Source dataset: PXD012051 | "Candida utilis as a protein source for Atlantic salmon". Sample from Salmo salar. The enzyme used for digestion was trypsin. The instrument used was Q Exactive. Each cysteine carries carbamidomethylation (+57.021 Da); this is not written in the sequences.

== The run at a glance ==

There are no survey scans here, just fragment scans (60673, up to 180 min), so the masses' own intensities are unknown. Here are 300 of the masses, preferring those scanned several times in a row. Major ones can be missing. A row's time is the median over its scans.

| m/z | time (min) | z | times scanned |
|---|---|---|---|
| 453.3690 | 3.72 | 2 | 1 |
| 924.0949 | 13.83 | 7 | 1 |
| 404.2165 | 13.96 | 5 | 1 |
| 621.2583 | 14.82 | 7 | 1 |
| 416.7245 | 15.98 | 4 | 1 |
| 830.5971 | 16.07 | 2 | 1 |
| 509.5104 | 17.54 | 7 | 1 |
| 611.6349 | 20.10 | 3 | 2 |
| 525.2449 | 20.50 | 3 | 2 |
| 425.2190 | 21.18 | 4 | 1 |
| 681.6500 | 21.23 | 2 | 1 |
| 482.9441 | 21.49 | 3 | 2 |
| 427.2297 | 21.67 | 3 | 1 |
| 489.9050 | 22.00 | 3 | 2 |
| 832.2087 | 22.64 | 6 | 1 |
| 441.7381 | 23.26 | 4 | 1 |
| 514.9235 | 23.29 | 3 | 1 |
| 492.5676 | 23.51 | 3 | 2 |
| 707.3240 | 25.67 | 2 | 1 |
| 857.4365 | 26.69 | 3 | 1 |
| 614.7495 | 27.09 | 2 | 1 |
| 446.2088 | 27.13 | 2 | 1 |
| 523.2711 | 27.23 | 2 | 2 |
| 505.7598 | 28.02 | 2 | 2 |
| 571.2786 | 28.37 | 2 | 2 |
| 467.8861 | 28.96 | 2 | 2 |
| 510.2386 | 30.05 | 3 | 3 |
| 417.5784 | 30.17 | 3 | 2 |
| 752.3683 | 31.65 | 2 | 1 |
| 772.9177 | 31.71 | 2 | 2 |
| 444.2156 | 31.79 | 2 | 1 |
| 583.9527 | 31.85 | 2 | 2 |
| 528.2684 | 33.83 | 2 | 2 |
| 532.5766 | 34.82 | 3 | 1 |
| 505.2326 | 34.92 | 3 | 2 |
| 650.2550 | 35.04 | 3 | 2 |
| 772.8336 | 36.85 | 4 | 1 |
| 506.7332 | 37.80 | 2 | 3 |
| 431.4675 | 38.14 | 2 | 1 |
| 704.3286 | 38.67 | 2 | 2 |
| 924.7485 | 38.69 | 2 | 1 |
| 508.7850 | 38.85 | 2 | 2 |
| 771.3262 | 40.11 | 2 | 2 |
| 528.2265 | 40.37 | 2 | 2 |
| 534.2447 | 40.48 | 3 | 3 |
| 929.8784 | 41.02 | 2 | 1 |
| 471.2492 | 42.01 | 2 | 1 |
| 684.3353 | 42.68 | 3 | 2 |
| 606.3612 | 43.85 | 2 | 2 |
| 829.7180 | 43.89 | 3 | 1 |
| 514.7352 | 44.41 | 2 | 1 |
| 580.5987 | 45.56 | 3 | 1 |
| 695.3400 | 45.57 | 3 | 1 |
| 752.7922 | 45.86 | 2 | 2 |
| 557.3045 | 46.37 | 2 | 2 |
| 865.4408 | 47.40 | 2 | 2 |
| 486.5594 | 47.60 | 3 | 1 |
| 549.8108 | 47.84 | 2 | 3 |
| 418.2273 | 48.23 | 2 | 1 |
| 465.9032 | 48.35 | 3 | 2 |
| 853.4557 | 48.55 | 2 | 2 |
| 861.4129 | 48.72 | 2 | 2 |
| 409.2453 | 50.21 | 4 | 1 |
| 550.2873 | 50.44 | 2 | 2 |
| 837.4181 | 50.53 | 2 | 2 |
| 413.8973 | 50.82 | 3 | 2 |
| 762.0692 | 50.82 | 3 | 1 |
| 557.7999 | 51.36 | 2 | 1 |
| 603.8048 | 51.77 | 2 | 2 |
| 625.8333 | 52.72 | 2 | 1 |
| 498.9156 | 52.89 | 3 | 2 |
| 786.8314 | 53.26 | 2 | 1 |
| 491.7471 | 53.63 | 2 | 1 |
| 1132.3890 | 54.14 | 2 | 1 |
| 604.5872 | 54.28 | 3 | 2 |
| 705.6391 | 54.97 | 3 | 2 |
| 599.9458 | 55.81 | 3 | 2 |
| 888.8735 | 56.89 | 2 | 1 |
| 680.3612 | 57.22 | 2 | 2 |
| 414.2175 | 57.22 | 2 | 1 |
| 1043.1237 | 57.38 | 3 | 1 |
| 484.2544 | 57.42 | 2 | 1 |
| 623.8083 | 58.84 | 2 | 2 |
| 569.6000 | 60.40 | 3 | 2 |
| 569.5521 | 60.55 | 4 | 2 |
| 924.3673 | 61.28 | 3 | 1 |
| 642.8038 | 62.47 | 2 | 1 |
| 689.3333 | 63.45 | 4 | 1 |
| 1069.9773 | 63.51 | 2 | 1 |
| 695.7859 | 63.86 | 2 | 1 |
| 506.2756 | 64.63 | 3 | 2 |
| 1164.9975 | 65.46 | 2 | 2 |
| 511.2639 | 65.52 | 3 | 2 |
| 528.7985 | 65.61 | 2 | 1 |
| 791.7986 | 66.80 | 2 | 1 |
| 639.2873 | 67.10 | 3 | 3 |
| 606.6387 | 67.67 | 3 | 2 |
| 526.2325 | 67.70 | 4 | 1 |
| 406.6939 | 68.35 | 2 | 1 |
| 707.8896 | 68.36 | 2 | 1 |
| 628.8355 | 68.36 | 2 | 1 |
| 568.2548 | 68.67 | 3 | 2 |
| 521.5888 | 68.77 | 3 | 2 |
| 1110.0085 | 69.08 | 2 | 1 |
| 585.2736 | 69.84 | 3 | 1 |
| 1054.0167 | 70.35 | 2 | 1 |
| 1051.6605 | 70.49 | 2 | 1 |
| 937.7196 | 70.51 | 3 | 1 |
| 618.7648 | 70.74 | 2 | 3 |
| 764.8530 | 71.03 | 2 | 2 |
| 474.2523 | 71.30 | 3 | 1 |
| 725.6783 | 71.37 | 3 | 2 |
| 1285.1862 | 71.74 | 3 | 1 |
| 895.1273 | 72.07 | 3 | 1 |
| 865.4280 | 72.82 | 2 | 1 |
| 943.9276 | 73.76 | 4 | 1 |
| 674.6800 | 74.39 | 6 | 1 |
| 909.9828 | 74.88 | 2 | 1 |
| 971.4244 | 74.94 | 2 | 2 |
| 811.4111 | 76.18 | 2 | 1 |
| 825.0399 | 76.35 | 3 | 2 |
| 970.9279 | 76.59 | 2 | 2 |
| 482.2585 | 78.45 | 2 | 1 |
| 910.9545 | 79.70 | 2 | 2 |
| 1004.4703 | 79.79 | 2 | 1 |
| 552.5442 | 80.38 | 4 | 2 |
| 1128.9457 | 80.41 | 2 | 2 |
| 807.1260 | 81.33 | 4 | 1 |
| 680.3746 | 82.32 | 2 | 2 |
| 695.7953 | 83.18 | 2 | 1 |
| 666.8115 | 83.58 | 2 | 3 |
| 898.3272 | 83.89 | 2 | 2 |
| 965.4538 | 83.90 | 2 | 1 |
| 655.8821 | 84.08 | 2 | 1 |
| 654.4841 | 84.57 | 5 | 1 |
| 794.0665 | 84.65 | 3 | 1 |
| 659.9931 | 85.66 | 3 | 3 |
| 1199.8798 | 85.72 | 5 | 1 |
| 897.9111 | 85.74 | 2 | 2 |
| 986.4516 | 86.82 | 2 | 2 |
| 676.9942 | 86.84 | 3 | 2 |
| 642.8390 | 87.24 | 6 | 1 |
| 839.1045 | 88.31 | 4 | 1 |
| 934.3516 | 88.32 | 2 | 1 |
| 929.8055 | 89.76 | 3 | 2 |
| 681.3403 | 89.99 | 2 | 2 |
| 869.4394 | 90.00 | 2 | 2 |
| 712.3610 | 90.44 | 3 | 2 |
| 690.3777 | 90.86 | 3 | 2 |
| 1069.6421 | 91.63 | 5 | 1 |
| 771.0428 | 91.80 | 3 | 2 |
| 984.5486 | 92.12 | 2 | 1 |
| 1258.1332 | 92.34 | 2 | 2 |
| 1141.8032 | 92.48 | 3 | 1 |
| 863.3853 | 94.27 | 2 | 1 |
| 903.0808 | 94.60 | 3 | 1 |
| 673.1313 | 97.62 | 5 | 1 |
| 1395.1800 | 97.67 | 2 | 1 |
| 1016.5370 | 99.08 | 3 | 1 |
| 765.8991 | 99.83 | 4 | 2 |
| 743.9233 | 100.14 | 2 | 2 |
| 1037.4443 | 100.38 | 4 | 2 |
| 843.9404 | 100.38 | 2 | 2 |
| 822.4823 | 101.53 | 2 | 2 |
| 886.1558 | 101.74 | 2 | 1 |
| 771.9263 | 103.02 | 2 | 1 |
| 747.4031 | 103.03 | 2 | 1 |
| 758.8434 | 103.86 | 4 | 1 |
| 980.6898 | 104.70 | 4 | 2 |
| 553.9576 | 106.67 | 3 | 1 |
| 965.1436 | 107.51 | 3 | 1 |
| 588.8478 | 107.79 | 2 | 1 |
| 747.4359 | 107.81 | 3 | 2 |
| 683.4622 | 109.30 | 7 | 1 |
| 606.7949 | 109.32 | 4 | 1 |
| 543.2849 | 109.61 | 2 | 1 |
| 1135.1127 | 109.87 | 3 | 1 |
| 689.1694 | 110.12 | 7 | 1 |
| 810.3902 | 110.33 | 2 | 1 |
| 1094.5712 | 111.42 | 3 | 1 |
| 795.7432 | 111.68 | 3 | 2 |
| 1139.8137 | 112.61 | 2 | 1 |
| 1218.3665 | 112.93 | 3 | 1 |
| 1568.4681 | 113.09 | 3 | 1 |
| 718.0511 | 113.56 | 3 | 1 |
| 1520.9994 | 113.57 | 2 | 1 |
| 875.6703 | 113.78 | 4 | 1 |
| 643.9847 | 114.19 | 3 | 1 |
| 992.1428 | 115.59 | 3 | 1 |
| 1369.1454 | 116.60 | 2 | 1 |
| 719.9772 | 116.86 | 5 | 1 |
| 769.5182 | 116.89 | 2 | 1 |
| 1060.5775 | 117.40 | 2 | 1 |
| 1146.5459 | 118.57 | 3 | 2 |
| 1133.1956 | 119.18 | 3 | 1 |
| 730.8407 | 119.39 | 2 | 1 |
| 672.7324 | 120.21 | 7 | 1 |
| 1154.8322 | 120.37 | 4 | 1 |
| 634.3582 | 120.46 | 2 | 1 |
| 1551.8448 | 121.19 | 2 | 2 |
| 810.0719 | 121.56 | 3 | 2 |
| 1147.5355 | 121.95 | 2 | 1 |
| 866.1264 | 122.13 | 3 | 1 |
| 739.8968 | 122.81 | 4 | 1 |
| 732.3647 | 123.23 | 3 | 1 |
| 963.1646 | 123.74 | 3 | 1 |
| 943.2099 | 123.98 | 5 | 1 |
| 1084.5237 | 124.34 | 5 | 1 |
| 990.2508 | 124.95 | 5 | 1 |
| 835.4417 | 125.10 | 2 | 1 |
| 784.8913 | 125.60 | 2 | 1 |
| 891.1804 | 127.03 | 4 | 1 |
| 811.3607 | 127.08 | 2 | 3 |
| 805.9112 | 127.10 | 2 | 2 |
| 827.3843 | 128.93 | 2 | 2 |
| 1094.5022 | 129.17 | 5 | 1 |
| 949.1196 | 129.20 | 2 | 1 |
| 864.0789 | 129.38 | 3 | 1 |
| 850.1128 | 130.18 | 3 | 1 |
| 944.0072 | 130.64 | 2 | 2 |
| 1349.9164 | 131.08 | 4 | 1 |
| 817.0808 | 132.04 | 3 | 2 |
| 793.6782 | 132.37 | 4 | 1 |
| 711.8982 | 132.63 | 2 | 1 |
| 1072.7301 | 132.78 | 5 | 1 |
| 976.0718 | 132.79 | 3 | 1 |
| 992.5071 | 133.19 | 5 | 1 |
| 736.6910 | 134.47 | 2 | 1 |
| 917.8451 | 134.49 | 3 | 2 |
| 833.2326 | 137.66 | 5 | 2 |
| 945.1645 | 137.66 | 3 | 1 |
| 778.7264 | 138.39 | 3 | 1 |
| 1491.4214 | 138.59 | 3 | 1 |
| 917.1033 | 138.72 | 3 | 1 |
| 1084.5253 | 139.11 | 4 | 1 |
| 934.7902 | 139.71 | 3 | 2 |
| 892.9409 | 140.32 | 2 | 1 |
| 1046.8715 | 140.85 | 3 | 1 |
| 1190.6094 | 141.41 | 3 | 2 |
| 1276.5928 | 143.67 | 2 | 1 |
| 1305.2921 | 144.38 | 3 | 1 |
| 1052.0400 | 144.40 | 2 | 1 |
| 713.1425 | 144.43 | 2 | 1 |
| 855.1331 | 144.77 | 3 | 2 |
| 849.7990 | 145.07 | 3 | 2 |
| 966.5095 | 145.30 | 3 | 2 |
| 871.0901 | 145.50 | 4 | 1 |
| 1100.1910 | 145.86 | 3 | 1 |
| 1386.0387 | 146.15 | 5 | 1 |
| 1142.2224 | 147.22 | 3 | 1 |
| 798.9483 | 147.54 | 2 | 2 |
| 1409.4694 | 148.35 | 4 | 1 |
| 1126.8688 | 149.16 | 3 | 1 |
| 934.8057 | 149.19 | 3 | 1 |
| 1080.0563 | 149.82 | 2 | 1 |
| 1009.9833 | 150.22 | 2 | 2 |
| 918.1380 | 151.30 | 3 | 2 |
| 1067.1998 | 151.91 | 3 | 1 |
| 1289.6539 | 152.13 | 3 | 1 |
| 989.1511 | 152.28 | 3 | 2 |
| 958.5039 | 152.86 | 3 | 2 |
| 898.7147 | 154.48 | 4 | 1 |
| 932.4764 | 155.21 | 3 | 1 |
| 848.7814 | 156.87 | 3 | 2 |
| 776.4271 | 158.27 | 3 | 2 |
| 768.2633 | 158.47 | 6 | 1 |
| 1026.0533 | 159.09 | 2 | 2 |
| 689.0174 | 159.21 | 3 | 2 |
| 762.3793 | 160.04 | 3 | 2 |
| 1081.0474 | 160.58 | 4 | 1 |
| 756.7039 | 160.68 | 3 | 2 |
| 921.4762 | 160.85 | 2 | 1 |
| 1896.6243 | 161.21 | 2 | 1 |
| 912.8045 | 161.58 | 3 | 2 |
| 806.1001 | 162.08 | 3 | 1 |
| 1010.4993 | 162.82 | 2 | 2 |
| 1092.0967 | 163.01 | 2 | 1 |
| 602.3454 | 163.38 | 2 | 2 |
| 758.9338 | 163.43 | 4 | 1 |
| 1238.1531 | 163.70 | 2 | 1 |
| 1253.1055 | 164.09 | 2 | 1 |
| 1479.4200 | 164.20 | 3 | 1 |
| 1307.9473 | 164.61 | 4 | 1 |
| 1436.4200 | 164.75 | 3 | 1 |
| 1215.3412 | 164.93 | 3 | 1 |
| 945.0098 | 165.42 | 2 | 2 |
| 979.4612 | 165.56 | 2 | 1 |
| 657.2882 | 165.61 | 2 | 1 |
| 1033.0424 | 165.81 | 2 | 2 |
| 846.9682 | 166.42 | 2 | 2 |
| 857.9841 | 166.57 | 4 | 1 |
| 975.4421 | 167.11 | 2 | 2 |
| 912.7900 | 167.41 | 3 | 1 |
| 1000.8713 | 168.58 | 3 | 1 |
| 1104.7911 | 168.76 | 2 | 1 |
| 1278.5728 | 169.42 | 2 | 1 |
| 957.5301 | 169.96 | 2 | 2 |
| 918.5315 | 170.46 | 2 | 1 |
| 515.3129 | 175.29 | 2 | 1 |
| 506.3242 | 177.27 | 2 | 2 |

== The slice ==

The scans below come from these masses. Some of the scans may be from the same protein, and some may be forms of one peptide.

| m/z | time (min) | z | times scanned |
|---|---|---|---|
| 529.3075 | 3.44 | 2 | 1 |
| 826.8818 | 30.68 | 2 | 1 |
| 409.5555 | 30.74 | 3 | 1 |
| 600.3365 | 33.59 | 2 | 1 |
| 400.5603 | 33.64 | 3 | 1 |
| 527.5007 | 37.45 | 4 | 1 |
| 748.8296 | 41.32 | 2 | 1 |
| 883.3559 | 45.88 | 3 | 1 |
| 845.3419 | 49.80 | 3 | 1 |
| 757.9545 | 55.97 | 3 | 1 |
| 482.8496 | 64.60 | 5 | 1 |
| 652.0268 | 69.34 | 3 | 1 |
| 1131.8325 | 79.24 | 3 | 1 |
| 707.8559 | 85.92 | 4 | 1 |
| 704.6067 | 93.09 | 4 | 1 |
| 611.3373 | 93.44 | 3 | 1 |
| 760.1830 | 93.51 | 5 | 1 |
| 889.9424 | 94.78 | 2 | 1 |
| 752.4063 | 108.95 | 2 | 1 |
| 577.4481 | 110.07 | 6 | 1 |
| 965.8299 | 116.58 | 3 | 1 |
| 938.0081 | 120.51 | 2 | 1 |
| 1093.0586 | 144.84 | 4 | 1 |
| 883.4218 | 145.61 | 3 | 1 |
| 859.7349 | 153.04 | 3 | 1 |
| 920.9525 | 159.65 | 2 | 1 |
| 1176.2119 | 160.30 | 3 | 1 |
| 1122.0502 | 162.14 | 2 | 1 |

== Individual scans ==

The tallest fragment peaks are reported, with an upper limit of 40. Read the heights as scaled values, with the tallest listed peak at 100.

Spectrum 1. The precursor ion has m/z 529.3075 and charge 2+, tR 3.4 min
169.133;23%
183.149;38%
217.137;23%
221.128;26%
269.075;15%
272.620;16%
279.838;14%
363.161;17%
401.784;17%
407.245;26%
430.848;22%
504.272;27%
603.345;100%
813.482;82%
Assigned peaks: y7++ (407.25), y4 (504.27), y5 (603.35), y7 (813.48)
Matches: {"KDPIVITDR as its M+1 isotope": "80%"}
Protein: Xin actin-binding repeat-containing protein 2-like isoform X1 (LOC106574559, A0A1S3MSC9), if the peptide is right

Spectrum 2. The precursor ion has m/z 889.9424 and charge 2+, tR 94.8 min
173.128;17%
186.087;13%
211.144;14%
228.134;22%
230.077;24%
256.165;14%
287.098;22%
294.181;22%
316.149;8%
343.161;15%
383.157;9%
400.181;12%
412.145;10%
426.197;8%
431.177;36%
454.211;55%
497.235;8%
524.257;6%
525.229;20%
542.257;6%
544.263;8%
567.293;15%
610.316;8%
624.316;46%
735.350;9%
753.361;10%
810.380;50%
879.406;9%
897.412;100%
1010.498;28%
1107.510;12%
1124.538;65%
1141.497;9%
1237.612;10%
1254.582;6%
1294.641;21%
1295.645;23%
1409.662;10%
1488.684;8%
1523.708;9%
Assigned peaks: IN internal (228.13), ND internal (230.08), b3 (256.17), NDG internal (287.10), y2 (294.18), IND internal (343.16), INDG internal (400.18), y3 (454.21), y9-NH3++ (497.24), b6-NH3 (525.23), b6 (542.26), y4 (567.29), y5 (624.32), y6-H2O (735.35), y6 (753.36), y7 (810.38), y8-H2O (879.41), y8 (897.41), y9 (1010.50), y10-NH3 (1107.51), y10 (1124.54), y11 (1237.61), y12 (1294.64), y12 iso1 (1295.65), y13 (1409.66), y14 (1523.71)
Matches: {"AAINDGINLSGEGLCFK": "99%"}
Protein: Leukocyte cell-derived chemotaxin-2 isoform X1 (LOC106604583, A0A1S3RSY3)

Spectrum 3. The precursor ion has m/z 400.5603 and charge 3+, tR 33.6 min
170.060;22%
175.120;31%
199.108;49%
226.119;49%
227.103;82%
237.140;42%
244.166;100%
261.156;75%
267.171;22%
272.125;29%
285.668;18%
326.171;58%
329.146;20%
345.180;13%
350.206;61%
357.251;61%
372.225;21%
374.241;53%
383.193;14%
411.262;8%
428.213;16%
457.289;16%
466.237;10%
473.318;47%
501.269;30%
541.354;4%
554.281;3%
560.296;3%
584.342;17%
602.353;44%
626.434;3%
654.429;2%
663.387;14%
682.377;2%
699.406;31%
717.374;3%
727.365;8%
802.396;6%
Assigned peaks: y2 (261.16), DGV internal (272.13), VPE internal (326.17), b3 (345.18), y6++ (350.21), y3 (374.24), GVPE internal (383.19), b5 (501.27), y5-H2O (584.34), y5 (602.35), y6-NH3 (682.38), y6 (699.41), b7 (727.37)
Matches: {"TKDGVPEVLNK": "99%"}
Protein: Lipocalin (LIPO, B5XCL8)

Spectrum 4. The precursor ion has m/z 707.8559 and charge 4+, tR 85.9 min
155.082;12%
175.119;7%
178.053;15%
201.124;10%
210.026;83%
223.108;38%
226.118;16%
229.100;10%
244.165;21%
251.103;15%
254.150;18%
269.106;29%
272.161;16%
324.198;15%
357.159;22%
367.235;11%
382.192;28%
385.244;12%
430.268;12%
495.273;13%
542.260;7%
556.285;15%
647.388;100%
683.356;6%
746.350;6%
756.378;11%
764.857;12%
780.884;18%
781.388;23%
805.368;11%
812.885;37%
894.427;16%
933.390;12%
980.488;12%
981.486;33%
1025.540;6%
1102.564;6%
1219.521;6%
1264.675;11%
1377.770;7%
Assigned peaks: a3 (244.17), b3-H2O (254.15), b3 (272.16), b4-H2O (367.24), b4 (385.24), y14+++ (542.26), y14-CH4SO++ (780.88), y14-CH4SO++ iso1 (781.39), y14++ (812.89), y15++ (894.43), y7 (933.39)
Matches: {"IGTLLPMQSVYPGITSHVHVQM[Oxidation]CDK as its M+1 isotope": "55%"}
Protein: Leukocyte cell-derived chemotaxin-2 isoform X1 (LOC106604583, A0A1S3RSY3), if the peptide is right

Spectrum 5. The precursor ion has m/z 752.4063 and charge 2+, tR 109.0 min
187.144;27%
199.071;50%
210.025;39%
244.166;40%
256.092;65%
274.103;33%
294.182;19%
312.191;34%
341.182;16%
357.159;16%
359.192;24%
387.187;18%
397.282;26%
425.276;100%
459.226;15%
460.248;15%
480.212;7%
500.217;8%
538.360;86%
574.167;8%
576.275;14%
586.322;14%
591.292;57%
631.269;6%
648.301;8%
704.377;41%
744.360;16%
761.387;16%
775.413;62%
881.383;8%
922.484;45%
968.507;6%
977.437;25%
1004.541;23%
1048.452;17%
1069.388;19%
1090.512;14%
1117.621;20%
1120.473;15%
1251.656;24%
Assigned peaks: b2-H2O (199.07), y2 (244.17), b3-H2O (256.09), b3 (274.10), a4 (359.19), b4 (387.19), y9 (1004.54), y10 (1117.62)
Matches: {"DTGIISDNIAFLPK": "85%"}
Protein: Lipocalin (LIPO, B5XCL8)

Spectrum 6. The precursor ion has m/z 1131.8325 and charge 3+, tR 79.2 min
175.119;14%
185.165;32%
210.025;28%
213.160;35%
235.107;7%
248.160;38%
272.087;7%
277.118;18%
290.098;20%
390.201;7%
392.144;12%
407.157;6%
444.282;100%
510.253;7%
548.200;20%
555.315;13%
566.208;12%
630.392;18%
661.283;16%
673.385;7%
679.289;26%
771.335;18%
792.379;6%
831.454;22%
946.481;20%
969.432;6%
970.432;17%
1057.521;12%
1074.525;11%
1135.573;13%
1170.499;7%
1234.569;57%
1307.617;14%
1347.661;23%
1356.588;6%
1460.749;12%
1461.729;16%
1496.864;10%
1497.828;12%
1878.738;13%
Assigned peaks: y1 (175.12), a2 (185.17), b2 (213.16), y5 (630.39), y18++ (969.43), y9 (1135.57), y11 (1307.62)
Matches: {"LVVNPDQTDEDNDGVGDACAGDFDQDKVIDR as its M+1 isotope": "55%"}
Protein: Thrombospondin-4a (thbs4a, A0A1S3PF42), if the peptide is right

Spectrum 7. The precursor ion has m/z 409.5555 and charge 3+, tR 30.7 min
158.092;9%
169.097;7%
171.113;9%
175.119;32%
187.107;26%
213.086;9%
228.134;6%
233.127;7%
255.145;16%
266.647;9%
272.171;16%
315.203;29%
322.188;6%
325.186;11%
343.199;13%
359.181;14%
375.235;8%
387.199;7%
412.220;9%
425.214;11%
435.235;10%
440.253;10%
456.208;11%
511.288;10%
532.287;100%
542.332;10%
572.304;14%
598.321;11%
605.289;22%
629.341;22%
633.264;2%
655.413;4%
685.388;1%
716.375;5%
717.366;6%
Assigned peaks: y1-NH3 (158.09), PA internal (169.10), y1 (175.12), DP internal (213.09), y2-NH3 (255.15), y4++ (266.65), y2 (272.17), a3 (315.20), b3-H2O (325.19), b3 (343.20), y3 (435.24), b4 (440.25), b5 (511.29), y4 (532.29), b6 (598.32), y5 (629.34), y6 (716.38)
Matches: {"KVDPASPPYPR": "99%"}
Protein: Vitronectin (LOC106581031, A0A1S3NSE7)

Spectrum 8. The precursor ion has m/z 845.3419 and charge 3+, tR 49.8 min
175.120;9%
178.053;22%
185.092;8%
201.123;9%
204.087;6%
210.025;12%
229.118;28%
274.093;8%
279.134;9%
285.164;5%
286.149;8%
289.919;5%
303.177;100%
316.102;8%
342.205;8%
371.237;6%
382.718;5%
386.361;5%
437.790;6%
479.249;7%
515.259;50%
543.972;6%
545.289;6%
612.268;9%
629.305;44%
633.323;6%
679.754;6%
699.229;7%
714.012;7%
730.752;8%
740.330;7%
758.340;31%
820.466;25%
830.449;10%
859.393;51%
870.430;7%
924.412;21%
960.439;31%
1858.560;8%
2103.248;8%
Assigned peaks: y1 (175.12), DL-CO internal (201.12), DL internal (229.12), y2-NH3 (286.15), y2 (303.18), y4 (515.26), y5-NH3 (612.27), y5 (629.31), y6-H2O (740.33), y6 (758.34), y7 (859.39), y8 (960.44)
Matches: {"SDTDLHGDACDNCLTTENPDQR": "90%"}
Protein: Thrombospondin-4a (thbs4a, A0A1S3PF42)

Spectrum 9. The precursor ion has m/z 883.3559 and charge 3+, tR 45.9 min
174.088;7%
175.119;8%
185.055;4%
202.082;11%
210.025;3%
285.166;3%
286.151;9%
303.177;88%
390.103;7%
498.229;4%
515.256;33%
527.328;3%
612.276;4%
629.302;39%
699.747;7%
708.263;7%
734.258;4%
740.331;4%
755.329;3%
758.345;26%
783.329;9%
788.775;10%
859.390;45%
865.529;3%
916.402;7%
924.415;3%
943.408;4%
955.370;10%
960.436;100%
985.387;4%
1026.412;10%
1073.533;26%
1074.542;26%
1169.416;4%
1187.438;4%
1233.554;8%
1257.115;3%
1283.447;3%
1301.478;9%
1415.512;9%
Compared with scan 8, this peptide measures about 114.04 Da heavier. The peaks in common include that scan's y1, y2, y4, y5, y6, y7 and y8.
Assigned peaks: a2 (174.09), y1 (175.12), b2-NH3 (185.06), b2 (202.08), y2-H2O (285.17), y2-NH3 (286.15), y2 (303.18), y4-NH3 (498.23), y4 (515.26), y5-NH3 (612.28), y5 (629.30), b13-NH3++ (699.75), b13++ (708.26), y6-H2O (740.33), a7 (755.33), y6 (758.35), b7 (783.33), y7 (859.39), y8-NH3 (943.41), b9 (955.37), y8 (960.44), b10 (1026.41), y9 (1073.53), y9 iso1 (1074.54), b11-NH3 (1169.42), y10 (1233.55), b12-H2O (1283.45), b12 (1301.48), b13 (1415.51)
Matches: {"NSDTDLHGDACDNCLTTENPDQR": "99%"}
Protein: Thrombospondin-4a (thbs4a, A0A1S3PF42)

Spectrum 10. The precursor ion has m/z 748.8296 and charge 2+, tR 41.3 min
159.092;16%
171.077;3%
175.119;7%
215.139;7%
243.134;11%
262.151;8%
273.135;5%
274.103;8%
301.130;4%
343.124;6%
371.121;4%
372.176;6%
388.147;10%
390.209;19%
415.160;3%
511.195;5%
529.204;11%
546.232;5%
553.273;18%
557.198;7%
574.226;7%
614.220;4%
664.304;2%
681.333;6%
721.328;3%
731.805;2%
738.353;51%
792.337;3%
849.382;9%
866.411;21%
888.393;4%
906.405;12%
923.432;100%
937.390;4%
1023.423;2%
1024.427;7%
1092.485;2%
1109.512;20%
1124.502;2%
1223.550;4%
Assigned peaks: imm(W) (159.09), y1 (175.12), y2 (262.15), NW-CO internal (273.14), b3 (274.10), NW internal (301.13), b4-NH3 (371.12), b4 (388.15), y4 (390.21), a5 (546.23), y5 (553.27), b5-NH3 (557.20), b5 (574.23), b6-NH3 (614.22), y6-NH3 (664.30), y6 (681.33), y7-NH3 (721.33), y7 (738.35), y8-NH3 (849.38), y8 (866.41), y9-NH3 (906.41), y9 (923.43), y10-NH3 (1092.49), y10 (1109.51), y11 (1223.55)
Matches: {"TGDNWGQGQYGASR": "99%"}
Protein: Leukocyte cell-derived chemotaxin-2 isoform X1 (LOC106604583, A0A1S3RSY3)

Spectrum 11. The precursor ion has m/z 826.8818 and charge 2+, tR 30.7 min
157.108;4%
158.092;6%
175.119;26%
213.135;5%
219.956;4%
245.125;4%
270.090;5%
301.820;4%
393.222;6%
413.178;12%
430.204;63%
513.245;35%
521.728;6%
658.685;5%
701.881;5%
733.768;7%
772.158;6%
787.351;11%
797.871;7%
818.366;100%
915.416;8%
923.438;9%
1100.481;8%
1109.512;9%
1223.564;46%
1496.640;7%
Relative to scan 10, the neutral mass is about 156.10 Da heavier. Recurring here: that scan's y1, y9, y10 and y11. Shifted by that mass: scan 10's b3 to 430.20 (b4 here).
Assigned peaks: y1-H2O (157.11), y1-NH3 (158.09), y1 (175.12), y2-NH3 (245.13), b4-NH3 (413.18), b4 (430.20), b7 (787.35), precursor-NH3++ (818.37), b8 (915.42), y9 (923.44), b10 (1100.48), y10 (1109.51), y11 (1223.56), y14 (1496.64)
Matches: {"RTGDNWGQGQYGASR": "99%"}
Protein: Leukocyte cell-derived chemotaxin-2 isoform X1 (LOC106604583, A0A1S3RSY3)

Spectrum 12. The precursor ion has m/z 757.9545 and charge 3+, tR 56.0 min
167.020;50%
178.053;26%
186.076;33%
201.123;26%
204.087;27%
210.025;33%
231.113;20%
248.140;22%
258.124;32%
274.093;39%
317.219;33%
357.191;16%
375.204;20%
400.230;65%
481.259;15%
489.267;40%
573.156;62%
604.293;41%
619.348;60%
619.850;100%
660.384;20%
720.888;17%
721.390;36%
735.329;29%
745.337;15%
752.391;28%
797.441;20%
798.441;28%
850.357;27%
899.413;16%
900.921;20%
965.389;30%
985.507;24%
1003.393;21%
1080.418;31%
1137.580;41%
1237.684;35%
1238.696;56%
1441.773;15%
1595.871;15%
Assigned peaks: y3 (317.22), y5 (489.27), y6 (604.29), y7 (735.33), b7 (745.34), y8 (850.36), y9 (965.39), y10 (1080.42)
Matches: {"DTDKDGLGDDCDDDMDGDGLK": "90%"}
Protein: Thrombospondin-4a (thbs4a, A0A1S3PF42)
Likely co-fragmented peptide: DLSQCDHFIPQR (2+), giving y3 (400.23), y5 (660.38), y6 (797.44), b8 (1003.39)

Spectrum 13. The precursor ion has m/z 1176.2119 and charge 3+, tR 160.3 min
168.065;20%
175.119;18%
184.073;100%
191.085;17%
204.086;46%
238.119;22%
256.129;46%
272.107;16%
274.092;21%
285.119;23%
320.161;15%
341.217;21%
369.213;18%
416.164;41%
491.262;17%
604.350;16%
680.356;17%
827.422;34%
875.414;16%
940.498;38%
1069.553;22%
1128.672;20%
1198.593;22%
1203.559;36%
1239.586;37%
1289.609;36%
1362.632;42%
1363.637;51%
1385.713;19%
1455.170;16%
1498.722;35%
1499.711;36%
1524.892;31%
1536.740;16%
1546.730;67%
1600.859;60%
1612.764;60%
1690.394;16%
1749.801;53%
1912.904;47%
Assigned peaks: y1 (175.12), a2 (191.09), PSA-H2O internal (238.12), PSA internal (256.13), b3-H2O (272.11), FTA internal (320.16), PSAL internal (369.21), b5-H2O (416.16), y5 (680.36), y6 (827.42), y13++ (875.41), y7 (940.50), y8 (1069.55), y9 (1198.59), y21++ (1362.63), y11 (1498.72), y25++ (1546.73), y12 (1612.76), y13 (1749.80), y14 (1912.90)
Matches: {"MSAGSPSALFTAYTDIYHNNWEELFNMLFR as its M+1 isotope": "90%"}
Protein: Vitronectin (LOC106581031, A0A1S3NSE7)

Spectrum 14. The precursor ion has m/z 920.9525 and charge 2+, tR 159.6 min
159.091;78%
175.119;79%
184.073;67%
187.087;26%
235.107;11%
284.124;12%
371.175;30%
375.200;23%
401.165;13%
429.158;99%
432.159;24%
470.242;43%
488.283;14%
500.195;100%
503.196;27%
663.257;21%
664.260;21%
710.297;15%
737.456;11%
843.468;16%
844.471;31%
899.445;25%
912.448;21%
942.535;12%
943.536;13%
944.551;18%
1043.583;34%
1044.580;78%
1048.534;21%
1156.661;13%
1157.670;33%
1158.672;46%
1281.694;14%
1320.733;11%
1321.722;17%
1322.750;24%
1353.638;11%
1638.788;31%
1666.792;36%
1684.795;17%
Assigned peaks: no assignments
Matches: not identified

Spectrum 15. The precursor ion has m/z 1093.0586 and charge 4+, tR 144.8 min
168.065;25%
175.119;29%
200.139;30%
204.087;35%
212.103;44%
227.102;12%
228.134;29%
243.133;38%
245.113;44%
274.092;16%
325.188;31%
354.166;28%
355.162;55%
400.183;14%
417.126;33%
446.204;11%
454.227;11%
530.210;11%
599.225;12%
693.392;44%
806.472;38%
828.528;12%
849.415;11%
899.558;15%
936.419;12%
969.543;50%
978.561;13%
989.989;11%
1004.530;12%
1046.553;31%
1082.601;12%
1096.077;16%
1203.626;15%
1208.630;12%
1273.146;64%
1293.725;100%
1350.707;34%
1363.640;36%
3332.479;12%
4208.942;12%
Assigned peaks: no assignments
Matches: unassigned

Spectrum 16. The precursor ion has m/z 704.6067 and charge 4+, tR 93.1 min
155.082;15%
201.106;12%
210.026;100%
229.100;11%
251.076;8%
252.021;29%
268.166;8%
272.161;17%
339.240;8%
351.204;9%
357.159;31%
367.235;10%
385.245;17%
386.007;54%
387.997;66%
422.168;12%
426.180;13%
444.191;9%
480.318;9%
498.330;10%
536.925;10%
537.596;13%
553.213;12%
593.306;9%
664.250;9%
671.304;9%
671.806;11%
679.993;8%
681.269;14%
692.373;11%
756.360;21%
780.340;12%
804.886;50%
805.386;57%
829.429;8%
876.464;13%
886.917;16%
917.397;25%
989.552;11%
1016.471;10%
Assigned peaks: PGI internal (268.17), b3 (272.16), b4-H2O (367.24), b4 (385.25), y3 (422.17), b5-H2O (480.32), b5 (498.33), y14+++ (536.93), y4 (553.21), PGITSH internal (593.31), y5-NH3 (664.25), y11++ (671.30), y11++ iso1 (671.81), y5 (681.27), y13++ (756.36), y6 (780.34), y14++ (804.89), y14++ iso1 (805.39), y7 (917.40), y8 (1016.47)
Matches: {"IGTLLTMQSVYPGITSHVHVQMCDK": "99%"}
Protein: a variant or close relative of Leukocyte cell-derived chemotaxin-2 isoform X1 (LOC106604583, A0A1S3RSY3)

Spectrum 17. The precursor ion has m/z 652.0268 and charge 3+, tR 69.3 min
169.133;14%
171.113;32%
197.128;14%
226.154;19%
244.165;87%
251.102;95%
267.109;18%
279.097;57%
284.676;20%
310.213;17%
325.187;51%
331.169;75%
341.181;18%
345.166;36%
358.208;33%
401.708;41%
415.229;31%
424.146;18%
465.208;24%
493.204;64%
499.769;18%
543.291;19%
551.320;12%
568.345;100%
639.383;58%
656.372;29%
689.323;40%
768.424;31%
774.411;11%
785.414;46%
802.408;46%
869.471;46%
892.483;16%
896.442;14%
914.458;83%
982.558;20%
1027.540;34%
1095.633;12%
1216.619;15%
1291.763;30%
Assigned peaks: b2 (171.11), y2-H2O (226.15), y2 (244.17), y5++ (284.68), PVL internal (310.21), PLN internal (325.19), y3-NH3 (341.18), y3 (358.21), PEEH internal (493.20), y5-NH3 (551.32), y5 (568.35), y6 (639.38), PEEHPV internal (689.32), y7 (768.42), y8 (869.47), y16++ (892.48), y9 (982.56), y10 (1095.63), y12 (1291.76)
Matches: {"VAPEEHPVLLTEAPLNPK": "99%"}
Protein: Actin, cytoplasmic 1 (actb, O42161)

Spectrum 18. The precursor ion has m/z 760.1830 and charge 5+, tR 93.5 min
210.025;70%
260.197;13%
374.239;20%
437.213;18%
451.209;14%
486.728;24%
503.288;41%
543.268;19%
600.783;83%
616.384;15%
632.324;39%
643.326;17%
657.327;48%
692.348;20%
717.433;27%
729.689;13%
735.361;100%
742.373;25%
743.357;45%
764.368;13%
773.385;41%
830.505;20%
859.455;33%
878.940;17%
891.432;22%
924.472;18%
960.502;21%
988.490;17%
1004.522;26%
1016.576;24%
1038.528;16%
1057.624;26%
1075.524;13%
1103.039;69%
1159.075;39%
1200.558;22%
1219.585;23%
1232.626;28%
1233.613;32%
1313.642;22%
Assigned peaks: y2 (260.20), y3 (374.24), HALD internal (437.21), b8++ (451.21), b9++ (486.73), y4 (503.29), b10++ (543.27), b11++ (600.78), y5 (632.32), b12++ (657.33), b20+++ (692.35), b21+++ (735.36), y6-H2O (742.37), y6-NH3 (743.36), y7 (859.46), y8 (960.50), b19++ (988.49), y9 (1075.52), b22++ (1159.08), b11 (1200.56), y11 (1219.59), b23++ (1232.63), y23-NH3++ (1233.61), b12 (1313.64)
Matches: {"MSLHSHAHALDLPTGAAHQVELFLGSDTVQEENIK as its M+1 isotope": "99%"}
Protein: Ependymin-1 (EPD1, B5X8W5)

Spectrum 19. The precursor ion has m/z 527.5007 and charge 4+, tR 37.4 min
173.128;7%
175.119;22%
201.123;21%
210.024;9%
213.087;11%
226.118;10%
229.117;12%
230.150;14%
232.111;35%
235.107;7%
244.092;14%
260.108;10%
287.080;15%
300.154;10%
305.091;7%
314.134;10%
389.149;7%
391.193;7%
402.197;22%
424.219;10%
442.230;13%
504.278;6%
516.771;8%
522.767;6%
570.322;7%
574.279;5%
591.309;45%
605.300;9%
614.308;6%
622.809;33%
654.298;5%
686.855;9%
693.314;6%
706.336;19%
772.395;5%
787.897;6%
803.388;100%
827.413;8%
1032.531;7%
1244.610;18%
Assigned peaks: SL-CO internal (173.13), y1 (175.12), SL internal (201.12), PD internal (213.09), VE internal (229.12), TK internal (230.15), CV-CO internal (232.11), CV internal (260.11), b3-H2O (287.08), VEA internal (300.15), b3 (305.09), PDT internal (314.13), CVE internal (389.15), y3 (391.19), y7++ (402.20), KPDT internal (442.23), y4 (504.28), y9++ (516.77), y10++ (574.28), y5 (591.31), y11++ (622.81), y12++ (686.86), y6 (706.34), y14++ (787.90), y7 (803.39), y9 (1032.53), y11 (1244.61)
Matches: {"GSCVEAMKPDTKPDSLSER": "75%"}

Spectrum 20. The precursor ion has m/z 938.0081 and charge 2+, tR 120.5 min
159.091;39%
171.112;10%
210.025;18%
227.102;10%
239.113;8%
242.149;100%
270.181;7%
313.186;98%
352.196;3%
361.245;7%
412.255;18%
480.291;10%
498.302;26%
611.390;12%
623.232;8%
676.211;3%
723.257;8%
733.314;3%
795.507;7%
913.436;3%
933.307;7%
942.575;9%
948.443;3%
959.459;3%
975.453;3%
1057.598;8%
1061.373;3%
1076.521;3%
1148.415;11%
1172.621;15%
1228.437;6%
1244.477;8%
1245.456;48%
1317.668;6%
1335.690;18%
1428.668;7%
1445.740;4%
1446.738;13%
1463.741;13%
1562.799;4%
Assigned peaks: VA internal (171.11), HT internal (239.11), b2 (242.15), VAV internal (270.18), b3 (313.19), IHT internal (352.20), y3 (361.25), b4 (412.26), y4-H2O (480.29), y4 (498.30), y5 (611.39), y7 (795.51), y8 (942.58), y9 (1057.60), y10 (1172.62), y11-H2O (1317.67), y11 (1335.69), y12-H2O (1445.74), y12 (1463.74)
Matches: {"[Carbamyl]-VVAVQYDDFALIHTIK": "85%"}
Protein: Lipocalin (LIPO, B5XCL8)

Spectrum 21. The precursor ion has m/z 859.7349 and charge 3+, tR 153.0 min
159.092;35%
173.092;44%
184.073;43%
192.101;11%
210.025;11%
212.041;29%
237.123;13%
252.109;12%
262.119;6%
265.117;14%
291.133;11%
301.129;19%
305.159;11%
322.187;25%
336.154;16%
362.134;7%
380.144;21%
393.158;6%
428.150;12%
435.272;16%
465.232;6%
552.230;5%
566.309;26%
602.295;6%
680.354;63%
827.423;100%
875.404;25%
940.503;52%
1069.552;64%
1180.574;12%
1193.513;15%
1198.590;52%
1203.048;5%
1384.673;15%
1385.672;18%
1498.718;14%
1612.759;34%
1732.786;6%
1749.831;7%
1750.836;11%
Assigned peaks: imm(W) (159.09), b2 (173.09), YT-CO internal (237.12), HN internal (252.11), FN internal (262.12), YT internal (265.12), YH internal (301.13), y2-NH3 (305.16), y2 (322.19), b3 (336.15), YTD-H2O internal (362.13), YTD internal (380.14), FNM internal (393.16), y3 (435.27), b5 (552.23), y4 (566.31), y5 (680.35), y6 (827.42), y13++ (875.40), y7 (940.50), y8 (1069.55), y9-H2O (1180.57), b10 (1193.51), y9 (1198.59), y18++ (1203.05), y10 (1384.67), y10 iso1 (1385.67), y11 (1498.72), y12 (1612.76), y13 (1749.83), y13 iso1 (1750.84)
Matches: {"TAYTDIYHNNWEELFNMLFR": "99%"}
Protein: Vitronectin (LOC106581031, A0A1S3NSE7)

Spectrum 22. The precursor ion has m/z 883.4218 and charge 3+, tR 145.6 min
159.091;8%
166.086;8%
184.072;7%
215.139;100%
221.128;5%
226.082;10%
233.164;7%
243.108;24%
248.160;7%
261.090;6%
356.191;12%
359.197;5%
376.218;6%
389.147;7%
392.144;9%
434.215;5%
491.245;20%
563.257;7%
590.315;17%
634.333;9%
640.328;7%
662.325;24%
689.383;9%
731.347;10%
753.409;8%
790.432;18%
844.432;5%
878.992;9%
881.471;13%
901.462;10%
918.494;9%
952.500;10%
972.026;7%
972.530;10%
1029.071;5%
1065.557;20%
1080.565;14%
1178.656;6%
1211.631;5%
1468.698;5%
Assigned peaks: y8 (952.50), y9 (1065.56)
Matches: {"LLDFIDEDSFICDIANVKQENK with a sodium ion in place of a proton (+21.982 Da); the site is not settled": "40%"}
Protein: a variant or close relative of Alpha-1,4 glucan phosphorylase (pygma, B5DG55), if the peptide is right

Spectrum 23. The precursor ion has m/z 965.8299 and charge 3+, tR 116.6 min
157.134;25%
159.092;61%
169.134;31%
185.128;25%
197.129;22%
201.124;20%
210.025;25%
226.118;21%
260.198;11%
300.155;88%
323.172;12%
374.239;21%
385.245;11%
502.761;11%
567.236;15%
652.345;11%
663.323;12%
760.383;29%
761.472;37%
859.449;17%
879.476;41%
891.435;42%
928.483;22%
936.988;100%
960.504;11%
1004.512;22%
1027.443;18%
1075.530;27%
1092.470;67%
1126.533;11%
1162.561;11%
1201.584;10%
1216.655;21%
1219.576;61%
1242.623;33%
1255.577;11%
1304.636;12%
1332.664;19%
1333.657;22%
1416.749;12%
Assigned peaks: a2 (157.13), b2 (185.13), y2 (260.20), b3 (300.16), y3 (374.24), b13++ (652.35), y6 (760.38), y7 (859.45), y8 (960.50), y9 (1075.53), y10 (1162.56), y11-H2O (1201.58), y11 (1219.58), y12 (1332.66), y12 iso1 (1333.66), b14 (1416.75)
Matches: {"ALDLPTGAAHQVELFLGSDTVQEENIK": "99%"}
Protein: Ependymin-1 (EPD1, B5X8W5)

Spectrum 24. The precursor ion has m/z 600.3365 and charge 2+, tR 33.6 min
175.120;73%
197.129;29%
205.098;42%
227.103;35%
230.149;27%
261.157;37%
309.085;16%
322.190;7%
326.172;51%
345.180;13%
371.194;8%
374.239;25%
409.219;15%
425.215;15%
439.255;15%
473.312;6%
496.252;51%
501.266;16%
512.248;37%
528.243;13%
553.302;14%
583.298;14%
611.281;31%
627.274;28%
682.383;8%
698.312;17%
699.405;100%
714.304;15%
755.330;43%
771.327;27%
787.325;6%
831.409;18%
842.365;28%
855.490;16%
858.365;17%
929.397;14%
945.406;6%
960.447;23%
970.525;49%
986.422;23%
The same neutral mass as scan 3, in a different charge state and at about the same time. Shared peaks include that scan's b3, b5, y2, y3 and y6.
Assigned peaks: b2 (230.15), y2 (261.16), VPE internal (326.17), b3 (345.18), y3 (374.24), PEVL internal (439.26), y4 (473.31), b5 (501.27), PEVLN internal (553.30), y6-NH3 (682.38), y6 (699.41), y8 (855.49), y9 (970.53)
Matches: {"TKDGVPEVLNK": "99%"}
Protein: Lipocalin (LIPO, B5XCL8)

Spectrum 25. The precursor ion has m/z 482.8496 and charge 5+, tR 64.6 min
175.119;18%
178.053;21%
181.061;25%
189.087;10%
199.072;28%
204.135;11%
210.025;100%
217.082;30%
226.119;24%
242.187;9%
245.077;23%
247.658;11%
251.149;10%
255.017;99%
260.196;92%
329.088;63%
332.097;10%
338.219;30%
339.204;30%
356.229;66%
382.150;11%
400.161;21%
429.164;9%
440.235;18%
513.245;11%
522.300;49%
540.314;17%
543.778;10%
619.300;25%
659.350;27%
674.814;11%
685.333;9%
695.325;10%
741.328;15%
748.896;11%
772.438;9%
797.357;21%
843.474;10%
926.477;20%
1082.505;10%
Assigned peaks: no assignments
Matches: no peptide assigned

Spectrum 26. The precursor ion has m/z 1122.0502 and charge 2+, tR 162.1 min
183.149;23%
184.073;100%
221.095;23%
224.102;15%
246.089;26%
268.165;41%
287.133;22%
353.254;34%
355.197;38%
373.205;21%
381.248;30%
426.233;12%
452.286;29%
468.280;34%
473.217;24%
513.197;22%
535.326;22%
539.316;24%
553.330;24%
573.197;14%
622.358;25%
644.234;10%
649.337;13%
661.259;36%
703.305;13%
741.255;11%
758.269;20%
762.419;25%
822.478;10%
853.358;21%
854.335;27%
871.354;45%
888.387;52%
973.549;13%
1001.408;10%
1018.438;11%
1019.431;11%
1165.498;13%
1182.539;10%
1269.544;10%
Assigned peaks: no assignments
Matches: unidentified

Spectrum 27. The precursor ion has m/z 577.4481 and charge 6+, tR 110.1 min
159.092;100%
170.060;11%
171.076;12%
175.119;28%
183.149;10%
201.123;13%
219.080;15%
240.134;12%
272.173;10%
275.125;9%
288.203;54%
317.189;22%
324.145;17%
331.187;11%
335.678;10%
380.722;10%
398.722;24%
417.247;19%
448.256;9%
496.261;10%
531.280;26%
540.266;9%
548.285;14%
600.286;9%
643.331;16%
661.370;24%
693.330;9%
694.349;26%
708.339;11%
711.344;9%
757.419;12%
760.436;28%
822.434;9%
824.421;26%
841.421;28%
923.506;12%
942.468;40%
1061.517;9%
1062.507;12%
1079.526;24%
Assigned peaks: imm(W) (159.09), y1 (175.12), VT internal (201.12), HH internal (275.13), y2 (288.20), WH internal (324.15), y3 (417.25), y8++ (540.27), y9-NH3++ (600.29), y10-NH3++ (693.33), y5 (694.35), y12++ (822.43), y6 (841.42), y7 (942.47), y8-H2O (1061.52), y8-NH3 (1062.51), y8 (1079.53)
Matches: {"YPIEHGIVTNWDDM[Oxidation]EKIWHHTFYNELR": "90%"}
Protein: Actin, cytoplasmic 1 (actb, O42161)

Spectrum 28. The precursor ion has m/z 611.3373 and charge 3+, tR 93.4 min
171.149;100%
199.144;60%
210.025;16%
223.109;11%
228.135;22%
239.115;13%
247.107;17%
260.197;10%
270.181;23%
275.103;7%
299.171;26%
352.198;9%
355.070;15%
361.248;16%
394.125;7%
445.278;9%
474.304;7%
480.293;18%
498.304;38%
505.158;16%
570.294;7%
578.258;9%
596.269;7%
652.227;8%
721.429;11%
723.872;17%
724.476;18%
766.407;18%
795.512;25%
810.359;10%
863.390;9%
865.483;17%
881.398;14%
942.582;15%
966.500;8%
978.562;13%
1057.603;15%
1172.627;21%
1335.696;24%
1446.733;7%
Compared with scan 20, the neutral mass is about 43.01 Da lighter. Shared peaks include that scan's y3, y4, y7, y8, y9, y10 and y11. Shifted by that mass: scan 20's b2 to 199.14, b3 to 270.18.
Assigned peaks: a2 (171.15), b2 (199.14), VQ internal (228.14), HT internal (239.12), y2 (260.20), b3 (270.18), AVQ internal (299.17), IHT internal (352.20), y3 (361.25), YDD internal (394.13), FALI internal (445.28), y4-H2O (480.29), y4 (498.30), y12-NH3++ (723.87), y6 (724.48), y7 (795.51), y8 (942.58), y9 (1057.60), y10 (1172.63), y11 (1335.70), y12-NH3 (1446.73)
Matches: {"VVAVQYDDFALIHTIK": "99%"}
Protein: Lipocalin (LIPO, B5XCL8)

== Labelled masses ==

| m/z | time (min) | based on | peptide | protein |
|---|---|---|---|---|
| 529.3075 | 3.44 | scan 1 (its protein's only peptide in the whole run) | KDPIVITDR as its M+1 isotope (uncertain) | Xin actin-binding repeat-containing protein 2-like isoform X1 (A0A1S3MSC9), if the peptide is right (rests on one peptide) |
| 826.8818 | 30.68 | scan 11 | RTGDNWGQGQYGASR | Leukocyte cell-derived chemotaxin-2 isoform X1 (A0A1S3RSY3) |
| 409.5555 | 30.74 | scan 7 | KVDPASPPYPR | Vitronectin (A0A1S3NSE7) |
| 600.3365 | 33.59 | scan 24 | TKDGVPEVLNK | LIPO |
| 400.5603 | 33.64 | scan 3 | TKDGVPEVLNK | LIPO |
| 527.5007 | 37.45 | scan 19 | GSCVEAMKPDTKPDSLSER (uncertain) | - |
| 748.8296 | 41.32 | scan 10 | TGDNWGQGQYGASR | Leukocyte cell-derived chemotaxin-2 isoform X1 (A0A1S3RSY3) |
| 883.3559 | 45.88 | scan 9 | NSDTDLHGDACDNCLTTENPDQR | thbs4a |
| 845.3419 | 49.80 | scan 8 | SDTDLHGDACDNCLTTENPDQR | thbs4a |
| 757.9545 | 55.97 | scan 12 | DTDKDGLGDDCDDDMDGDGLK | thbs4a |
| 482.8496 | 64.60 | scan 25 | unknown | - |
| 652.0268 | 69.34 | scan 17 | VAPEEHPVLLTEAPLNPK | actb |
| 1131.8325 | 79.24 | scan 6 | LVVNPDQTDEDNDGVGDACAGDFDQDKVIDR as its M+1 isotope (uncertain) | thbs4a, if the peptide is right |
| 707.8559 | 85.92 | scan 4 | IGTLLPMQSVYPGITSHVHVQM[Oxidation]CDK as its M+1 isotope (uncertain) | Leukocyte cell-derived chemotaxin-2 isoform X1 (A0A1S3RSY3), if the peptide is right |
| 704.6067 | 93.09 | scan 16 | IGTLLTMQSVYPGITSHVHVQMCDK | a variant or close relative of Leukocyte cell-derived chemotaxin-2 isoform X1 (A0A1S3RSY3) |
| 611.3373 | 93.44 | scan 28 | VVAVQYDDFALIHTIK | LIPO |
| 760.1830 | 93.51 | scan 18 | MSLHSHAHALDLPTGAAHQVELFLGSDTVQEENIK as its M+1 isotope | EPD1 |
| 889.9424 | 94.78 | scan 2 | AAINDGINLSGEGLCFK | Leukocyte cell-derived chemotaxin-2 isoform X1 (A0A1S3RSY3) |
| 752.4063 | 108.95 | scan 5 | DTGIISDNIAFLPK | LIPO |
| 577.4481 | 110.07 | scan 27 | YPIEHGIVTNWDDM[Oxidation]EKIWHHTFYNELR | actb |
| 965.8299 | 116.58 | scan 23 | ALDLPTGAAHQVELFLGSDTVQEENIK | EPD1 |
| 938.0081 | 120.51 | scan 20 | [Carbamyl]-VVAVQYDDFALIHTIK | LIPO |
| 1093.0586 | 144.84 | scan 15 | unknown | - |
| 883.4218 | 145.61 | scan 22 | LLDFIDEDSFICDIANVKQENK plus a sodium ion in place of a proton (+21.982 Da), site not determined (only a guess) | a variant or close relative of pygma, if the peptide is right |
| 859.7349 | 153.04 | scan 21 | TAYTDIYHNNWEELFNMLFR | Vitronectin (A0A1S3NSE7) |
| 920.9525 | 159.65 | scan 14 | unknown | - |
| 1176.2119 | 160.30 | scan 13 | MSAGSPSALFTAYTDIYHNNWEELFNMLFR as its M+1 isotope | Vitronectin (A0A1S3NSE7) |
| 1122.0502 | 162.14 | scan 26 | unknown | - |

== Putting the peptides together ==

- Scans 2, 10, 11 and 16: 4 peptides of Leukocyte cell-derived chemotaxin-2 isoform X1 (LOC106604583, A0A1S3RSY3) or of its close relatives. Scan 4 may belong here too.
- Scans 3, 5, 20, 24 and 28: 3 peptides of Lipocalin (LIPO, B5XCL8). These scans cover residues 113-139 and 161-174 of its 181 residues.
- Scans 7, 13 and 21: 3 peptides of Vitronectin (LOC106581031, A0A1S3NSE7). These scans cover residues 381-410 and 651-661 of its 680 residues.
- Scans 8, 9 and 12: 3 peptides of Thrombospondin-4a (thbs4a, A0A1S3PF42). These scans cover residues 526-569 of its 946 residues. Scan 6 may belong here too.
- Scans 17 and 27: 2 peptides of Actin, cytoplasmic 1 (actb, O42161). These scans cover residues 69-113 of its 375 residues.
- Scans 18 and 23: 2 peptides of Ependymin-1 (EPD1, B5X8W5). These scans cover residues 103-137 of its 221 residues.